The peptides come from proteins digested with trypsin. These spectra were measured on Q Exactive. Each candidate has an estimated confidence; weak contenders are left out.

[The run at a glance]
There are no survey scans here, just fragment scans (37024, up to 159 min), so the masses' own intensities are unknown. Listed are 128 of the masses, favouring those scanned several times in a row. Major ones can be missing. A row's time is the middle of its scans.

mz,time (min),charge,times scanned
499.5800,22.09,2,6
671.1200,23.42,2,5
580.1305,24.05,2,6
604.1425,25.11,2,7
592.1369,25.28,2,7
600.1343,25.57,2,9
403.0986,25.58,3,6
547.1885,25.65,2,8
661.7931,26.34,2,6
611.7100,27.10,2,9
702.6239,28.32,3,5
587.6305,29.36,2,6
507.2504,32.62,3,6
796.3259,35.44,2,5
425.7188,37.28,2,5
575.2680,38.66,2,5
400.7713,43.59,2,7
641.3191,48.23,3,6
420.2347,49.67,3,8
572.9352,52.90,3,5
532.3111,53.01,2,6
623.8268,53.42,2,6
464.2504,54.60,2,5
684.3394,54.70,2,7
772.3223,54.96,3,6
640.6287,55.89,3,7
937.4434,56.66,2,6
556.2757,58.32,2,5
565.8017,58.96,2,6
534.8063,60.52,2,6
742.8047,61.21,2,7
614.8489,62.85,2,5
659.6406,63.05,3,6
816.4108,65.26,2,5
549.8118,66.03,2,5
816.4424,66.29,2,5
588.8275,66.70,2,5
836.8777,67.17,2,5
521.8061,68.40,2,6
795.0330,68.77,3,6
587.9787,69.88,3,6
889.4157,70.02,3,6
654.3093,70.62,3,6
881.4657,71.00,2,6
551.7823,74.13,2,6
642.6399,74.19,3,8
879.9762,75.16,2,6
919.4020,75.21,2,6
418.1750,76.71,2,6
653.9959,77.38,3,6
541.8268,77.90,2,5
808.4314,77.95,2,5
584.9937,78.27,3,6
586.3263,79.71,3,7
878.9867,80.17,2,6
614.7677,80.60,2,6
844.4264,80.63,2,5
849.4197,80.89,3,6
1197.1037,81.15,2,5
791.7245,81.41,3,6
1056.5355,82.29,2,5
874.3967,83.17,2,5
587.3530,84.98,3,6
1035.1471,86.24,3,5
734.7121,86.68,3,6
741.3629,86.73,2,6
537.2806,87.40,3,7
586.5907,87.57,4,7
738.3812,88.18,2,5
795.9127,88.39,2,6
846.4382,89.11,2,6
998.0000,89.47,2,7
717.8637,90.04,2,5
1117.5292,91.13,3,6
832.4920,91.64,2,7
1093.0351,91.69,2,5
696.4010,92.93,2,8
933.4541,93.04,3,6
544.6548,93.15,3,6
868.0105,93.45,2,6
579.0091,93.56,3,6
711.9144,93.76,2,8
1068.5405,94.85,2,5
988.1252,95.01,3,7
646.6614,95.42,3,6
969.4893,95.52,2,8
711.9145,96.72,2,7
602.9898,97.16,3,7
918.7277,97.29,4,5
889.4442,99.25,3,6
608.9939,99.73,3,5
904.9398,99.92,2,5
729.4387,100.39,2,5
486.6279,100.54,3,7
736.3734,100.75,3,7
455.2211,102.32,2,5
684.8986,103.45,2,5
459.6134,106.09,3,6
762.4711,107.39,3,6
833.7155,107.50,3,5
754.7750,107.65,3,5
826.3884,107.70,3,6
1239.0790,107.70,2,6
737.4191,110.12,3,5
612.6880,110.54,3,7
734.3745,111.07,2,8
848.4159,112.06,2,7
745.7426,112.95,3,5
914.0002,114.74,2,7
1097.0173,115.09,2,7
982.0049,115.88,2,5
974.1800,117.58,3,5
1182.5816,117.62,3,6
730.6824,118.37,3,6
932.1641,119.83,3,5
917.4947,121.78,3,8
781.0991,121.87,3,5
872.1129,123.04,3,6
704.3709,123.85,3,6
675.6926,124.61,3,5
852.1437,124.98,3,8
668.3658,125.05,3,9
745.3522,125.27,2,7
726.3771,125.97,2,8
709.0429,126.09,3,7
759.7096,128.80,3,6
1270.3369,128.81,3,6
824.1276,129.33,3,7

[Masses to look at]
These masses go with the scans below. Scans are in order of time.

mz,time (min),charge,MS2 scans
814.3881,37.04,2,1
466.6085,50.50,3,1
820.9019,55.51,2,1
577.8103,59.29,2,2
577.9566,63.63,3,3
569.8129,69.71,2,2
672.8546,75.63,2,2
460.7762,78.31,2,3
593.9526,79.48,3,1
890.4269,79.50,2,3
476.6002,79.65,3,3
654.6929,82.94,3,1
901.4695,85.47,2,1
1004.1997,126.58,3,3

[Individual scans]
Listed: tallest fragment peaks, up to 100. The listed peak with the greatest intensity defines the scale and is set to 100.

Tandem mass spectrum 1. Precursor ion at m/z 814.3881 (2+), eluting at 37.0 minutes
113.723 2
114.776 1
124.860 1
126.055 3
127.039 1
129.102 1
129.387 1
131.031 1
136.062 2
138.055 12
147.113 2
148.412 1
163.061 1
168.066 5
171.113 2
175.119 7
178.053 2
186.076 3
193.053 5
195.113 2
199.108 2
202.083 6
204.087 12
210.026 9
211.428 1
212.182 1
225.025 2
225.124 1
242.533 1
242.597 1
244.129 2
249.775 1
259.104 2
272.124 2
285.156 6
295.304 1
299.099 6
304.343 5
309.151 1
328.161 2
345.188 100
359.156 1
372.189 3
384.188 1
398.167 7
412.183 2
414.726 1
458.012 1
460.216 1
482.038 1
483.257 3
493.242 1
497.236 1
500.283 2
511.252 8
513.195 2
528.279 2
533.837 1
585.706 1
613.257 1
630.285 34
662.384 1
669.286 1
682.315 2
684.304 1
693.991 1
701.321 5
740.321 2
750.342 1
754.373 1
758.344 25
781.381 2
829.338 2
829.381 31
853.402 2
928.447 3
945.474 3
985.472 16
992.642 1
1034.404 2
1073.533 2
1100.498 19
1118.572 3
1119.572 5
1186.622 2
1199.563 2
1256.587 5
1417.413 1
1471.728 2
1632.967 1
Peak labels:
m/z 345.19: y3
m/z 630.29: y6
m/z 829.38: y9
m/z 758.34: y8
m/z 1100.50: y12
m/z 985.47: y11
m/z 511.25: b6-NH3
m/z 175.12: y1
m/z 285.16: b3
m/z 202.08: internal NS
m/z 701.32: y7
m/z 1256.59: y14
m/z 928.45: y10
m/z 372.19: b4
m/z 1199.56: y13
m/z 682.32: b8-H2O
m/z 259.10: internal GNS
m/z 328.16: y3-NH3
m/z 528.28: b6
m/z 500.28: a6
m/z 412.18: b5-NH3
m/z 272.12: internal GVD
m/z 853.40: b10-NH3
m/z 171.11: b2
m/z 781.38: b9-H2O
m/z 244.13: internal SGV
m/z 460.22: y4
m/z 613.26: y6-NH3
m/z 493.24: y11(2+)
m/z 359.16: internal SGVD
Leading candidate: LGNSGVDGVAGAP(ox)GDP(ox)GR
Match confidence: favoured, 75%
Also possible: n/a

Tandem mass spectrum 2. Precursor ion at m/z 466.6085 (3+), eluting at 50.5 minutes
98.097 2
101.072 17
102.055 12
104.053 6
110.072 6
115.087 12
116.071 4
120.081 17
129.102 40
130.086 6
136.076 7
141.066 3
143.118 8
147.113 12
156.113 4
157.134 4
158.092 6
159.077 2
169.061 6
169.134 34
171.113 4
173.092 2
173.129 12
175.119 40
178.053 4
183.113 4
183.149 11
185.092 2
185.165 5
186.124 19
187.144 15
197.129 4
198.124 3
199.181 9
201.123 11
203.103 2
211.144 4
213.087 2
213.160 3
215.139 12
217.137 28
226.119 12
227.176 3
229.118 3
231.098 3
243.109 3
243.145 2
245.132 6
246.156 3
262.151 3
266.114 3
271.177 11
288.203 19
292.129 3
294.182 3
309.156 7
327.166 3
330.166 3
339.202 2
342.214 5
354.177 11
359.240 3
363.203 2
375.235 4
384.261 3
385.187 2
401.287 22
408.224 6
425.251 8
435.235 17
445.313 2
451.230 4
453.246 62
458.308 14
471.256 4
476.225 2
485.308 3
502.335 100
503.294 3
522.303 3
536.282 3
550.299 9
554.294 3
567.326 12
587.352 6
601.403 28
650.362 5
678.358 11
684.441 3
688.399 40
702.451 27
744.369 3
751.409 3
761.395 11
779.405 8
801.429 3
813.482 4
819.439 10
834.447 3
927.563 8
Peak labels:
m/z 502.34: y4
m/z 453.25: b5-H2O
m/z 175.12: y1
m/z 169.13: internal VP-CO
m/z 601.40: y5
m/z 702.45: y6
m/z 401.29: y3
m/z 288.20: y2
m/z 186.12: internal GK
m/z 101.07: immonium Q
m/z 187.14: internal TL-CO
m/z 173.13: internal TV-CO
m/z 226.12: internal PQ
m/z 215.14: internal TL
m/z 102.06: a1
m/z 271.18: y2-NH3
m/z 201.12: internal TV
m/z 354.18: b4-H2O
m/z 678.36: b7-H2O
m/z 550.30: b6-H2O
m/z 199.18: internal LI-CO
m/z 927.56: y8
m/z 779.41: b8-H2O
m/z 309.16: internal PQT-H2O
m/z 169.06: b2-H2O
m/z 158.09: y1-NH3
m/z 342.21: internal GGKV
m/z 197.13: internal VP
m/z 183.11: internal TV-H2O
m/z 471.26: b5
m/z 813.48: y7-NH3
m/z 485.31: y4-NH3
m/z 327.17: internal PQT
m/z 384.26: y3-NH3
m/z 227.18: internal LI
m/z 684.44: y6-H2O
m/z 198.12: internal PQ-CO
m/z 159.08: a2
m/z 243.15: internal GGK
Leading candidate: EGGKVPQTVTLIR
Match confidence: secure, 99%
Also possible: n/a

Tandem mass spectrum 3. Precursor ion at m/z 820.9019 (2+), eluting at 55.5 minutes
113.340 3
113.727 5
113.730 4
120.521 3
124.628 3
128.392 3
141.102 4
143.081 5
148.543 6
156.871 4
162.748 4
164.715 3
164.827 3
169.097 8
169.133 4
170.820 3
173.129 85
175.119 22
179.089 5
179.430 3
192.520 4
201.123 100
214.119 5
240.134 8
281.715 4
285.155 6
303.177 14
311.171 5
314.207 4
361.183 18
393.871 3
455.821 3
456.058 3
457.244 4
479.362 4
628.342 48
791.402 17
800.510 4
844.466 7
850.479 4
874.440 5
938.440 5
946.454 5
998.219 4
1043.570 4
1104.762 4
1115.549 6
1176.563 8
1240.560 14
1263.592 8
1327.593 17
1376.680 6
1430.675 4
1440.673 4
Peak labels:
m/z 201.12: b2
m/z 173.13: a2
m/z 628.34: y6
m/z 175.12: y1
m/z 361.18: y3
m/z 1327.59: y13
m/z 791.40: y7
m/z 1240.56: y12
m/z 1176.56: y12-CH4SO
m/z 1263.59: y13-CH4SO
m/z 1376.68: y14-CH4SO
m/z 938.44: y8
m/z 874.44: y8-CH4SO
m/z 1440.67: y14
m/z 314.21: b3
m/z 457.24: y4-NH3
Leading candidate: TVLSGGSTM(ox)YPGIADR
Match confidence: secure, 99%
Also possible: n/a

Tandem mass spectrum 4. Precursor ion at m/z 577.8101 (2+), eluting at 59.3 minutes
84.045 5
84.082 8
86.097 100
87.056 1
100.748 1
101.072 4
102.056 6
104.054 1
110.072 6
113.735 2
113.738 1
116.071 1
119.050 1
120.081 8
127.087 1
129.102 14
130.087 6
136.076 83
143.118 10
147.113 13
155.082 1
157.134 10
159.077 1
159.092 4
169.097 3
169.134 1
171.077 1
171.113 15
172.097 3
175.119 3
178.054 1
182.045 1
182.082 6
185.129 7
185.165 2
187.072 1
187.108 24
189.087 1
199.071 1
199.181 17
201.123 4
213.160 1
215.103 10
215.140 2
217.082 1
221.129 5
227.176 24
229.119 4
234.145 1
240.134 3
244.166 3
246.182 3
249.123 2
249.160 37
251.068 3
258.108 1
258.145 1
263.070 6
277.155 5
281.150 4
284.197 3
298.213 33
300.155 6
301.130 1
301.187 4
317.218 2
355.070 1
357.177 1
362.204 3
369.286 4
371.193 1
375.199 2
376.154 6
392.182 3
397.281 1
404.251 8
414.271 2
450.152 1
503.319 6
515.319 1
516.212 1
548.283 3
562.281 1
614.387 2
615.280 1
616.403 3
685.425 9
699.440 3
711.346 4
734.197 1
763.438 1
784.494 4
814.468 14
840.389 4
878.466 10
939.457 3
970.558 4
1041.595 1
Peak labels:
m/z 86.10: immonium L/I
m/z 136.08: immonium Y
m/z 249.16: a2
m/z 187.11: internal VS
m/z 171.11: internal AV
m/z 814.47: y8-CH4SO
m/z 129.10: y1-H2O
m/z 147.11: y1
m/z 143.12: internal AV-CO
m/z 878.47: y8
m/z 404.25: y4
m/z 84.08: immonium K-NH3
m/z 503.32: y5
m/z 130.09: y1-NH3
m/z 263.07: internal DM(ox)
m/z 376.15: internal IDM(ox)
m/z 277.16: b2
m/z 201.12: internal ID-CO
m/z 229.12: internal ID
m/z 616.40: y6
m/z 392.18: b3
m/z 240.13: internal VSA-H2O
m/z 699.44: y7-CH4SO
m/z 169.10: internal VS-H2O
m/z 246.18: y2
m/z 185.17: internal IV-CO
m/z 317.22: y3
m/z 258.15: internal VSA
m/z 104.05: immonium M
m/z 763.44: y7
m/z 213.16: internal IV
m/z 159.08: internal SA
Leading candidate: YIDM(ox)IVSAVK
Match confidence: secure, 99%
Also possible: n/a

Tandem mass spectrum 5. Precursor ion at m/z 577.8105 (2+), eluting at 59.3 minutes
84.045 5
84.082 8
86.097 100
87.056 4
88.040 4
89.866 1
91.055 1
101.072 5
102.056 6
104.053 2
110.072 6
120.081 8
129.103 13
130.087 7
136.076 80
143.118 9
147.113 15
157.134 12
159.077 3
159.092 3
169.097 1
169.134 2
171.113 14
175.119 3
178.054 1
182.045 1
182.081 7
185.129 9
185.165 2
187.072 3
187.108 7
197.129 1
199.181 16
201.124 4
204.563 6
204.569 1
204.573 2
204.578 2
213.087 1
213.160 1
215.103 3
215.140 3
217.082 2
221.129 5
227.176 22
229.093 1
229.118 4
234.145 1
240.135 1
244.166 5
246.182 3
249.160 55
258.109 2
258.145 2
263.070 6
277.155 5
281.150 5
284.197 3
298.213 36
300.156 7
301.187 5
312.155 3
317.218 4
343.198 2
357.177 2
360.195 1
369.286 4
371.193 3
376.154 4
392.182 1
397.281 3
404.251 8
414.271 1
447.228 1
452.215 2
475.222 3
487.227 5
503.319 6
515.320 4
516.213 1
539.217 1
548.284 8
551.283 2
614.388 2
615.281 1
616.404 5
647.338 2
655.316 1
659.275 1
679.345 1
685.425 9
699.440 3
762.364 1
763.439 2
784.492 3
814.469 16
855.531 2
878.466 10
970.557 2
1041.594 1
The same precursor as scan 4 and at about the same time. The peaks in common include scan 4's y1, y2, y3, y4, y5, y6, y7 and y8.
Peak labels:
m/z 86.10: immonium L/I
m/z 136.08: immonium Y
m/z 249.16: a2
m/z 814.47: y8-CH4SO
m/z 147.11: y1
m/z 171.11: internal AV
m/z 129.10: y1-H2O
m/z 878.47: y8
m/z 143.12: internal AV-CO
m/z 84.08: immonium K-NH3
m/z 404.25: y4
m/z 187.11: internal VS
m/z 130.09: y1-NH3
m/z 503.32: y5
m/z 263.07: internal DM(ox)
m/z 277.16: b2
m/z 616.40: y6
m/z 376.15: internal IDM(ox)
m/z 317.22: y3
m/z 201.12: internal ID-CO
m/z 88.04: immonium D
m/z 229.12: internal ID
m/z 475.22: b4-CH4SO
m/z 246.18: y2
m/z 159.08: internal SA
m/z 699.44: y7-CH4SO
m/z 258.15: internal VSA
m/z 763.44: y7
m/z 104.05: immonium M
m/z 185.17: internal IV-CO
m/z 213.16: internal IV
m/z 360.20: internal M(ox)IV
m/z 539.22: b4
m/z 240.14: internal VSA-H2O
m/z 392.18: b3
m/z 447.23: internal M(ox)IVS
m/z 169.10: internal VS-H2O
Leading candidate: YIDM(ox)IVSAVK
Match confidence: secure, 99%
Also possible: n/a

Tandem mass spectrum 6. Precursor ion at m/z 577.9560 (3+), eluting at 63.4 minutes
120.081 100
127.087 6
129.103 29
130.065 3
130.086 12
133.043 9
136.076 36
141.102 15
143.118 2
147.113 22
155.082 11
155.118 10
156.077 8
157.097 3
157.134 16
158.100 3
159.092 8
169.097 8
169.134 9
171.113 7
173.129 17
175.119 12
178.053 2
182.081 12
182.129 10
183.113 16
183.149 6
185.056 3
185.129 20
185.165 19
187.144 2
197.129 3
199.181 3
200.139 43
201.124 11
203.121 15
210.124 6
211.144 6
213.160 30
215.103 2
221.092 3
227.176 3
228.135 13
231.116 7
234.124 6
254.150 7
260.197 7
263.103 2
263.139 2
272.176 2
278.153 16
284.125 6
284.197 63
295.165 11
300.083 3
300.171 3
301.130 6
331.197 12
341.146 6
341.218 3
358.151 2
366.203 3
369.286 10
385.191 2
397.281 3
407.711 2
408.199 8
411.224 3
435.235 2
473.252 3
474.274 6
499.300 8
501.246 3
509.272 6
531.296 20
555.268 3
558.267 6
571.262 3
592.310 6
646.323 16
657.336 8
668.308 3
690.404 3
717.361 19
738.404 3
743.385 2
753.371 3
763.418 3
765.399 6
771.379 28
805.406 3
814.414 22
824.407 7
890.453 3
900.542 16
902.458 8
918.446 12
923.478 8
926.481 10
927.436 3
Peak labels:
m/z 120.08: immonium F
m/z 136.08: immonium Y
m/z 129.10: y1-H2O
m/z 771.38: b7
m/z 147.11: y1
m/z 814.41: y8
m/z 531.30: y5
m/z 717.36: y7
m/z 173.13: a2
m/z 278.15: y2
m/z 183.11: b2-H2O
m/z 646.32: y6
m/z 130.09: y1-NH3
m/z 918.45: b8
m/z 201.12: b2
m/z 408.20: internal HGVN
m/z 657.34: b6
m/z 254.15: internal GPV
m/z 341.15: internal PADG
m/z 284.13: internal PAD
m/z 558.27: b5
m/z 474.27: y4
m/z 890.45: a8
m/z 473.25: a4
m/z 753.37: b7-H2O
m/z 501.25: b4
m/z 743.39: a7
m/z 385.19: internal GPVM
m/z 407.71: y8(2+)
m/z 358.15: internal YHG
Leading candidate: SIYHGVNFPADGPVMK
Match confidence: secure, 99%
Also possible: n/a

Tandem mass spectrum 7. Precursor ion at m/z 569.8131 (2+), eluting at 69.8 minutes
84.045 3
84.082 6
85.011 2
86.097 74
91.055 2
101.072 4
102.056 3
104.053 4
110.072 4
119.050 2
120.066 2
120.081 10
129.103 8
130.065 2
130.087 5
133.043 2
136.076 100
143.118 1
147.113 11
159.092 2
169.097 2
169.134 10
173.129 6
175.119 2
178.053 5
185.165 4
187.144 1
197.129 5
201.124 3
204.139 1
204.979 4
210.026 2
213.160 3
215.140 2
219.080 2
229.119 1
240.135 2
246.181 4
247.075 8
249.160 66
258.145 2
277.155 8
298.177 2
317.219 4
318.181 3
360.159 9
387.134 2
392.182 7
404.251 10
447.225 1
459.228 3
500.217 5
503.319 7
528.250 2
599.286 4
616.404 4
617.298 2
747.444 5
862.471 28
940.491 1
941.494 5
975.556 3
Against scan 4, the neutral mass is about 15.99 Da lighter. Recurring here: scan 4's b2, b3, y1, y2, y3, y4, y5 and y6. Shifted by that mass: that scan's y7 to 747.44, y8 to 862.47.
Peak labels:
m/z 136.08: immonium Y
m/z 86.10: immonium L/I
m/z 249.16: a2
m/z 862.47: y8
m/z 147.11: y1
m/z 404.25: y4
m/z 360.16: internal IDM
m/z 129.10: y1-H2O
m/z 277.16: b2
m/z 247.08: internal DM
m/z 392.18: b3
m/z 503.32: y5
m/z 84.08: immonium K-NH3
m/z 747.44: y7
m/z 130.09: y1-NH3
m/z 246.18: y2
m/z 317.22: y3
m/z 185.17: internal IV-CO
m/z 616.40: y6
m/z 104.05: immonium M
m/z 975.56: y9
m/z 459.23: internal DMIV
m/z 201.12: internal ID-CO
m/z 213.16: internal IV
m/z 258.15: internal VSA
m/z 219.08: internal DM-CO
m/z 240.14: internal VSA-H2O
m/z 229.12: internal ID
Leading candidate: YIDMIVSAVK
Match confidence: secure, 99%
Also possible: n/a

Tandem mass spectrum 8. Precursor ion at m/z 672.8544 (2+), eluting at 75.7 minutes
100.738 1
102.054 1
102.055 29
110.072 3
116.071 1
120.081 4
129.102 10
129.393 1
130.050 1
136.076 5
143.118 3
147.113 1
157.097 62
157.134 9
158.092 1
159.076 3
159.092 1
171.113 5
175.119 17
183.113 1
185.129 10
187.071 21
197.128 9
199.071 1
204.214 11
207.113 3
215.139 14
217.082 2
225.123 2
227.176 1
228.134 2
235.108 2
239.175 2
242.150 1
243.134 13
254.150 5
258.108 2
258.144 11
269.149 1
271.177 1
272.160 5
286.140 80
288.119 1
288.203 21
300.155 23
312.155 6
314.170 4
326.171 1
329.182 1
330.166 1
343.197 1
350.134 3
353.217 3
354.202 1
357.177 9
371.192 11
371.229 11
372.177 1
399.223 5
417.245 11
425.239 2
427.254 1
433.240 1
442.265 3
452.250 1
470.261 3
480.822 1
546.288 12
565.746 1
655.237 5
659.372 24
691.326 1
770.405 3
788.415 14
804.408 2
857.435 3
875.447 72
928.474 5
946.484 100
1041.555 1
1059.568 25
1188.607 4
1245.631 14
Peak labels:
m/z 946.48: y8
m/z 286.14: b3
m/z 875.45: y7
m/z 157.10: b2
m/z 102.06: immonium E
m/z 1059.57: y9
m/z 659.37: y5
m/z 300.16: internal GEI
m/z 187.07: internal GE
m/z 288.20: y2
m/z 175.12: y1
m/z 788.42: y6
m/z 1245.63: y11
m/z 215.14: internal EI-CO
m/z 243.13: internal EI
m/z 546.29: y4
m/z 258.14: a3
m/z 371.23: a4
m/z 417.25: y3
m/z 371.19: internal GEIA
m/z 129.10: a2
m/z 312.16: internal SEL-H2O
m/z 272.16: internal IAS
m/z 399.22: b4
m/z 254.15: internal IAS-H2O
m/z 1188.61: y10
m/z 159.08: internal AS
m/z 770.41: y6-H2O
m/z 857.44: y7-H2O
m/z 470.26: b5
m/z 442.27: a5
m/z 217.08: internal SE
m/z 225.12: internal EI-H2O
m/z 158.09: y1-NH3
m/z 271.18: y2-NH3
m/z 199.07: internal SE-H2O
m/z 288.12: internal ASE
m/z 1041.56: y9-H2O
m/z 330.17: internal SEL
m/z 372.18: internal ELE
m/z 452.25: b5-H2O
Leading candidate: VGEIASELEELR
Match confidence: secure, 99%
Also possible: n/a
Probably mixed in: AIELLLEETGAGK, charge 2, m/z 672.37; its peaks: y1 147.11, b2 185.13, b3 314.17, b4 427.25, y5 433.24, y7 691.33, y8 804.41

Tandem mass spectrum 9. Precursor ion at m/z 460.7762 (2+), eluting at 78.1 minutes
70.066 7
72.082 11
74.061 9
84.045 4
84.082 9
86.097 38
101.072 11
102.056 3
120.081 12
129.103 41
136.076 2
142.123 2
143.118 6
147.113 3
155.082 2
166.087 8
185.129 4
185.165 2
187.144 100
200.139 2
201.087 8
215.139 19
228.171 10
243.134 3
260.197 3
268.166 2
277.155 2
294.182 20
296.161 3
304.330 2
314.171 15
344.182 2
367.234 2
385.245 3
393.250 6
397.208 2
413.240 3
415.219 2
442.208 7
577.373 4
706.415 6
Peak labels:
m/z 187.14: a2
m/z 86.10: immonium L/I
m/z 294.18: y2
m/z 215.14: b2
m/z 314.17: internal LEA
m/z 120.08: immonium F
m/z 72.08: immonium V
m/z 228.17: internal VK
m/z 84.08: immonium K-NH3
m/z 74.06: a1
m/z 166.09: y1
m/z 201.09: internal EA
m/z 706.42: y6
m/z 393.25: y3
m/z 84.05: immonium E-H2O
m/z 577.37: y5
m/z 185.13: internal AL
m/z 413.24: internal EALV
m/z 296.16: internal LEA-H2O
m/z 243.13: internal LE
m/z 102.06: immonium E
m/z 344.18: b3
m/z 277.16: y2-NH3
m/z 397.21: b4-H2O
m/z 415.22: b4
Leading candidate: TLEALVKF
Match confidence: secure, 99%
Also possible: n/a

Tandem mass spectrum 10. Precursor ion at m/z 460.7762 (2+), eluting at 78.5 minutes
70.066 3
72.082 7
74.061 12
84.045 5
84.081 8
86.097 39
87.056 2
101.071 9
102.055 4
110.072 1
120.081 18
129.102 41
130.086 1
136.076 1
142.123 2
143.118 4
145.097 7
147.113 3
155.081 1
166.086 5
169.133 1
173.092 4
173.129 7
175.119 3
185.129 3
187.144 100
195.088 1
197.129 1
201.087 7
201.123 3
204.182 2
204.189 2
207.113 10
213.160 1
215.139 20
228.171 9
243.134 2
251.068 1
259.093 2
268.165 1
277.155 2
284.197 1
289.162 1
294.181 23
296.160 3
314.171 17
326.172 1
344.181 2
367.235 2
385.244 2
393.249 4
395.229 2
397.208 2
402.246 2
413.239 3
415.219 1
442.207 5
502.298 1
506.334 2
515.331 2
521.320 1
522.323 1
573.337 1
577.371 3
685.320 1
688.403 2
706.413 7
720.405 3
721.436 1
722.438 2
Same precursor as scan 9 and at about the same time. Recurring here: that scan's b2, b3, b4, y1, y2, y3, y5 and y6.
Peak labels:
m/z 187.14: a2
m/z 86.10: immonium L/I
m/z 294.18: y2
m/z 215.14: b2
m/z 120.08: immonium F
m/z 314.17: internal LEA
m/z 74.06: a1
m/z 228.17: internal VK
m/z 84.08: immonium K-NH3
m/z 201.09: internal EA
m/z 72.08: immonium V
m/z 706.41: y6
m/z 166.09: y1
m/z 84.05: immonium E-H2O
m/z 102.06: immonium E
m/z 393.25: y3
m/z 173.09: internal EA-CO
m/z 577.37: y5
m/z 413.24: internal EALV
m/z 185.13: internal AL
m/z 296.16: internal LEA-H2O
m/z 243.13: internal LE
m/z 277.16: y2-NH3
m/z 397.21: b4-H2O
m/z 344.18: b3
m/z 506.33: y4
m/z 688.40: y6-H2O
m/z 415.22: b4
m/z 284.20: internal ALV
m/z 197.13: b2-H2O
m/z 326.17: b3-H2O
m/z 213.16: internal LV
Leading candidate: TLEALVKF
Match confidence: secure, 99%
Also possible: n/a

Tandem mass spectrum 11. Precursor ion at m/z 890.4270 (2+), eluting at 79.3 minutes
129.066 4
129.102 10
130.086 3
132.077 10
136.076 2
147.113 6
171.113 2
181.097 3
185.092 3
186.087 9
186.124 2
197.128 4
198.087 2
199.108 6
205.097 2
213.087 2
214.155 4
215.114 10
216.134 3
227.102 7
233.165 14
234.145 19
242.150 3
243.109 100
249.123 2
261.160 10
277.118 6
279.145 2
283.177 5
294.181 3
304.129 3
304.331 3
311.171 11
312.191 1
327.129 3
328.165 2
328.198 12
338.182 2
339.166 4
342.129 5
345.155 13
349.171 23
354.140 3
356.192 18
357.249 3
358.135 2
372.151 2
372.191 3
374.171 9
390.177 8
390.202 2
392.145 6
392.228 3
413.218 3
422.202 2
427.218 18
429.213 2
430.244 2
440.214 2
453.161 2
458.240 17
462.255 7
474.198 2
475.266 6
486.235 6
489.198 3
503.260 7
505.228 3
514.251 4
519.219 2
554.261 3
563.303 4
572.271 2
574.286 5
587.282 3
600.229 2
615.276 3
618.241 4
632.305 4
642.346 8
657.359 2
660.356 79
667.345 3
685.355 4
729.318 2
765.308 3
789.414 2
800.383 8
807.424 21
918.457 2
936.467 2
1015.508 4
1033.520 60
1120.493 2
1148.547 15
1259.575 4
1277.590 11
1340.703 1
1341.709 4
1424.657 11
Peak labels:
m/z 243.11: b3
m/z 660.36: y6
m/z 1033.52: y9
m/z 349.17: y3
m/z 807.42: y7
m/z 234.15: y2
m/z 356.19: b4
m/z 427.22: internal PTID
m/z 1148.55: y10
m/z 233.17: internal LF-CO
m/z 328.20: a4
m/z 1424.66: y12
m/z 1277.59: y11
m/z 129.10: y1-H2O
m/z 261.16: internal LF
m/z 215.11: a3
m/z 186.09: internal GQ
m/z 374.17: internal PEF
m/z 642.35: y6-H2O
m/z 503.26: b5
m/z 227.10: internal PE
m/z 462.26: y4
m/z 277.12: internal FE
m/z 486.24: b5-NH3
m/z 475.27: a5
m/z 199.11: internal PT
m/z 392.15: internal FED
m/z 147.11: y1
m/z 342.13: internal EDP
m/z 214.16: internal QL-CO
m/z 514.25: internal PTIDS
m/z 1015.51: y9-H2O
m/z 1259.58: y11-H2O
m/z 563.30: y5
m/z 685.36: internal PEFPTI
m/z 339.17: b4-NH3
m/z 632.31: b6
m/z 294.18: internal PTI-H2O
m/z 505.23: internal LFED
m/z 130.09: y1-NH3
m/z 181.10: internal PT-H2O
m/z 615.28: b6-NH3
m/z 242.15: internal QL
m/z 489.20: internal FEDP
m/z 372.19: internal LFE-H2O
m/z 185.09: internal DP-CO
m/z 216.13: y2-H2O
m/z 789.41: y7-H2O
m/z 572.27: internal PEFPT
m/z 249.12: internal FE-CO
m/z 936.47: y8
m/z 171.11: internal PT-CO
m/z 338.18: b4-H2O
m/z 390.20: internal LFE
m/z 729.32: b7-H2O
m/z 213.09: internal DP
m/z 1120.49: b10
m/z 918.46: y8-H2O
m/z 312.19: internal PTI
Leading candidate: GGQLFEDPEFPTIDSK
Match confidence: secure, 99%
Also possible: n/a

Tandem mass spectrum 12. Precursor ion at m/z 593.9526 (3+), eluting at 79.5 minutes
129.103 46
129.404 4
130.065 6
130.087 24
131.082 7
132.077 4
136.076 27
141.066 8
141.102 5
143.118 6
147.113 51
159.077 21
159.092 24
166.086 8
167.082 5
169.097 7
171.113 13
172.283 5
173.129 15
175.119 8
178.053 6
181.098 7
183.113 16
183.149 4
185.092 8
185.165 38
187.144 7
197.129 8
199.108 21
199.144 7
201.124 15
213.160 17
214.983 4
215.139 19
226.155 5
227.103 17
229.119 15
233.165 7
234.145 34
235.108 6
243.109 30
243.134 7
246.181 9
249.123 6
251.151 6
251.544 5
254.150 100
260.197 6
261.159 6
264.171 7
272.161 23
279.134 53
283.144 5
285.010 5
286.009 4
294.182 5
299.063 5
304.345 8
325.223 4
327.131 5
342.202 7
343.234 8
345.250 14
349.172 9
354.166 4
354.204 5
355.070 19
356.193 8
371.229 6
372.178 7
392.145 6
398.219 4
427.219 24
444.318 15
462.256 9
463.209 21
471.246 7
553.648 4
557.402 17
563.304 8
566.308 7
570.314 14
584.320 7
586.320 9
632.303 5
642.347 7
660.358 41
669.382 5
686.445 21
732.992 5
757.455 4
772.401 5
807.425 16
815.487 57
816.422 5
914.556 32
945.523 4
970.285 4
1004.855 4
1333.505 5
The same neutral mass as scan 11, at another charge and at about the same time. Recurring here: scan 11's b6, y1, y2, y3, y4, y5, y6 and y7.
Peak labels:
m/z 147.11: y1
m/z 129.10: y1-H2O
m/z 660.36: y6
m/z 234.15: y2
m/z 243.11: b3
m/z 130.09: y1-NH3
m/z 807.43: y7
m/z 462.26: y4
m/z 349.17: y3
m/z 563.30: y5
m/z 356.19: b4
m/z 166.09: y3-H2O(2+)
m/z 642.35: y6-H2O
m/z 632.30: b6
Leading candidate: GGQLFEDPEFPTIDSK
Match confidence: secure, 99%
Also possible: n/a

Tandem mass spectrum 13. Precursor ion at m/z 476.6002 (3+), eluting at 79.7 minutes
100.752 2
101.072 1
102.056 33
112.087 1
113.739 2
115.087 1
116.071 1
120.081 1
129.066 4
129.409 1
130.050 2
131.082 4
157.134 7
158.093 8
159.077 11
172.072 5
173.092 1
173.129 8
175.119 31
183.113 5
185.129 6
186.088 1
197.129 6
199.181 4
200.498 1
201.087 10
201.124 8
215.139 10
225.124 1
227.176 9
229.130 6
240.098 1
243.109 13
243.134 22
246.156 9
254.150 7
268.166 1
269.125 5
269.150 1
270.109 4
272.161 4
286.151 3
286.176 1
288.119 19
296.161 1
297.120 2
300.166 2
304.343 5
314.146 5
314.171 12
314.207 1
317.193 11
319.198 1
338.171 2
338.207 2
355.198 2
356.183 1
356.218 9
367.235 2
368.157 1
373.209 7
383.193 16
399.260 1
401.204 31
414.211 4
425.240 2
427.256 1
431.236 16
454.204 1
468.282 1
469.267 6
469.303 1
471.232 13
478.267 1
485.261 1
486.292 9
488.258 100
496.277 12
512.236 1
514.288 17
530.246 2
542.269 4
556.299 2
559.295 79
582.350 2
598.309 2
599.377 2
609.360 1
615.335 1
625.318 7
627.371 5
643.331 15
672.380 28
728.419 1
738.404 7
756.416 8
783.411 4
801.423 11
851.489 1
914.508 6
Peak labels:
m/z 102.06: immonium E
m/z 401.20: b4
m/z 175.12: y1
m/z 288.12: internal SEA
m/z 514.29: b5
m/z 383.19: b4-H2O
m/z 643.33: b6
m/z 496.28: b5-H2O
m/z 314.17: internal EAI
m/z 486.29: a5
m/z 246.16: y2
m/z 201.12: b2
m/z 173.13: a2
m/z 158.09: y1-NH3
m/z 373.21: a4
m/z 625.32: b6-H2O
m/z 914.51: y8
m/z 229.13: y2-NH3
m/z 183.11: b2-H2O
m/z 270.11: internal SEA-H2O
m/z 296.16: internal EAI-H2O
m/z 101.07: immonium Q
m/z 615.34: a6
m/z 112.09: immonium R-NH3
Leading candidate: ISEAIEQALQVAR
Match confidence: favoured, 75%
Also possible: n/a

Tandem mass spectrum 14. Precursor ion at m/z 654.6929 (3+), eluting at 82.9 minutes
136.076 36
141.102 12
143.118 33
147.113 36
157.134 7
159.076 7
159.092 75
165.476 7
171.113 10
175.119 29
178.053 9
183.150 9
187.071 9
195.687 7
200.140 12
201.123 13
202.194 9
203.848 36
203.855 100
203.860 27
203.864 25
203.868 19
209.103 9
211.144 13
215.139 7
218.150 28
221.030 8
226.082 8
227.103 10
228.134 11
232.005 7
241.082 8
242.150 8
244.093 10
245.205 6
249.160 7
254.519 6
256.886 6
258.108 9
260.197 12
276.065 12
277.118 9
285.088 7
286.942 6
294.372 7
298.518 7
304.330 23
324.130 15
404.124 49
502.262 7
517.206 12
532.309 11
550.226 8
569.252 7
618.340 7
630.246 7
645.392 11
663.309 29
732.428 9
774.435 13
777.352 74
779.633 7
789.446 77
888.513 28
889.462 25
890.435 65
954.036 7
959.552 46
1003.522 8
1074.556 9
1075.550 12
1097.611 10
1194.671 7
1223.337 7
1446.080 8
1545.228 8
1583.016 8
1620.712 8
Peak labels:
m/z 789.45: y8
m/z 777.35: b7
m/z 890.44: b8
m/z 959.55: y10
m/z 147.11: y1
m/z 663.31: b6
m/z 888.51: y9
m/z 324.13: b3
m/z 260.20: y2
m/z 1075.55: b10 isotope
m/z 228.13: internal AVG
m/z 1074.56: b10
m/z 732.43: y7
m/z 209.10: b2
m/z 550.23: b5
m/z 1003.52: b9
m/z 502.26: b9(2+)
Leading candidate: AHDPELNLLAVGTSNGLLK
Match confidence: secure, 98%
Also possible: n/a

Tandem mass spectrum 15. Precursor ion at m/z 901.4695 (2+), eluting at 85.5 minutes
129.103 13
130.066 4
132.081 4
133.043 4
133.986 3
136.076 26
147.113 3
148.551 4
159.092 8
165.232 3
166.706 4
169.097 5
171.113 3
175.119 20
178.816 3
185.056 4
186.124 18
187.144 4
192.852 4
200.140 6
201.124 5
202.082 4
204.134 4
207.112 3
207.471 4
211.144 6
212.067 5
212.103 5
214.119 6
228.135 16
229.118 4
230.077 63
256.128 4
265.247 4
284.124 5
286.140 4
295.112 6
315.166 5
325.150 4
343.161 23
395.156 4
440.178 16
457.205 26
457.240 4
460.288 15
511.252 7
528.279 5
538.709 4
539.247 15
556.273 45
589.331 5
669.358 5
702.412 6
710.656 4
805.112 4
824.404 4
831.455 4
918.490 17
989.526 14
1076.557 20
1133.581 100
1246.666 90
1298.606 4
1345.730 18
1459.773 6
Peak labels:
m/z 1133.58: y11
m/z 1246.67: y12
m/z 230.08: b2
m/z 556.27: b5
m/z 457.21: b4
m/z 343.16: b3
m/z 175.12: y1
m/z 1076.56: y10
m/z 186.12: internal NV-CO
m/z 1345.73: y13
m/z 918.49: y8
m/z 440.18: b4-NH3
m/z 228.14: internal NL
m/z 539.25: b5-NH3
m/z 460.29: y4
m/z 989.53: y9
m/z 702.41: y6
m/z 214.12: internal NV
m/z 200.14: internal NL-CO
m/z 1459.77: y14
m/z 528.28: a5
m/z 315.17: a3
m/z 589.33: y5
m/z 669.36: b6
m/z 212.07: b2-H2O
m/z 325.15: b3-H2O
m/z 202.08: a2
m/z 831.46: y7
m/z 171.11: internal IG
Leading candidate: DNLNVIGSASEIETLAR
Match confidence: secure, 99%
Also possible: n/a

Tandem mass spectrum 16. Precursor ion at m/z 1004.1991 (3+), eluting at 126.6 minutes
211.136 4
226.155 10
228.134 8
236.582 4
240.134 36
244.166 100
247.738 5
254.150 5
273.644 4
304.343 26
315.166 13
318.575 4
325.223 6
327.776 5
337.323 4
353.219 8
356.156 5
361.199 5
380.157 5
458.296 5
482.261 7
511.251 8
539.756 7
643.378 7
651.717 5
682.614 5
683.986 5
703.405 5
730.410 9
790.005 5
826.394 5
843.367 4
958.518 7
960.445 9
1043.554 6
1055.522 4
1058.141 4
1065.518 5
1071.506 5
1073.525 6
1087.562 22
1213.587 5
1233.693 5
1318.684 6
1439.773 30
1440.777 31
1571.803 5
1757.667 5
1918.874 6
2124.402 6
Peak labels:
m/z 244.17: y2
m/z 240.13: internal PAA
m/z 1440.78: y14 isotope
m/z 1439.77: y14
m/z 1087.56: y10
m/z 315.17: internal SLN
m/z 226.16: y2-H2O
m/z 730.41: y7
m/z 960.45: b9
m/z 511.25: b5-H2O
m/z 353.22: internal LPAA
m/z 228.13: internal LN
m/z 958.52: y9
m/z 643.38: y6
m/z 482.26: internal PAAIE
m/z 1073.53: b10
m/z 1571.80: b15
m/z 458.30: y4
m/z 1213.59: b12-H2O
m/z 1055.52: b10-H2O
m/z 843.37: b8-H2O
Leading candidate: EGTQLMNSVLASLNLPAAIEDLSGQTIPK
Match confidence: probable, 90%
Also possible: n/a

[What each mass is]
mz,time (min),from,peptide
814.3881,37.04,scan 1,LGNSGVDGVAGAP(ox)GDP(ox)GR (uncertain)
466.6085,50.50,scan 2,EGGKVPQTVTLIR
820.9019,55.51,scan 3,TVLSGGSTM(ox)YPGIADR
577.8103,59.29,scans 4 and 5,YIDM(ox)IVSAVK
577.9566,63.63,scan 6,SIYHGVNFPADGPVMK
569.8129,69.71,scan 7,YIDMIVSAVK
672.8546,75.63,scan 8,VGEIASELEELR
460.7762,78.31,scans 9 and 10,TLEALVKF
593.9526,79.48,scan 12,GGQLFEDPEFPTIDSK
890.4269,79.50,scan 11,GGQLFEDPEFPTIDSK
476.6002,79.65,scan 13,ISEAIEQALQVAR (uncertain)
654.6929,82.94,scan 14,AHDPELNLLAVGTSNGLLK
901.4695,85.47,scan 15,DNLNVIGSASEIETLAR
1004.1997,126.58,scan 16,EGTQLMNSVLASLNLPAAIEDLSGQTIPK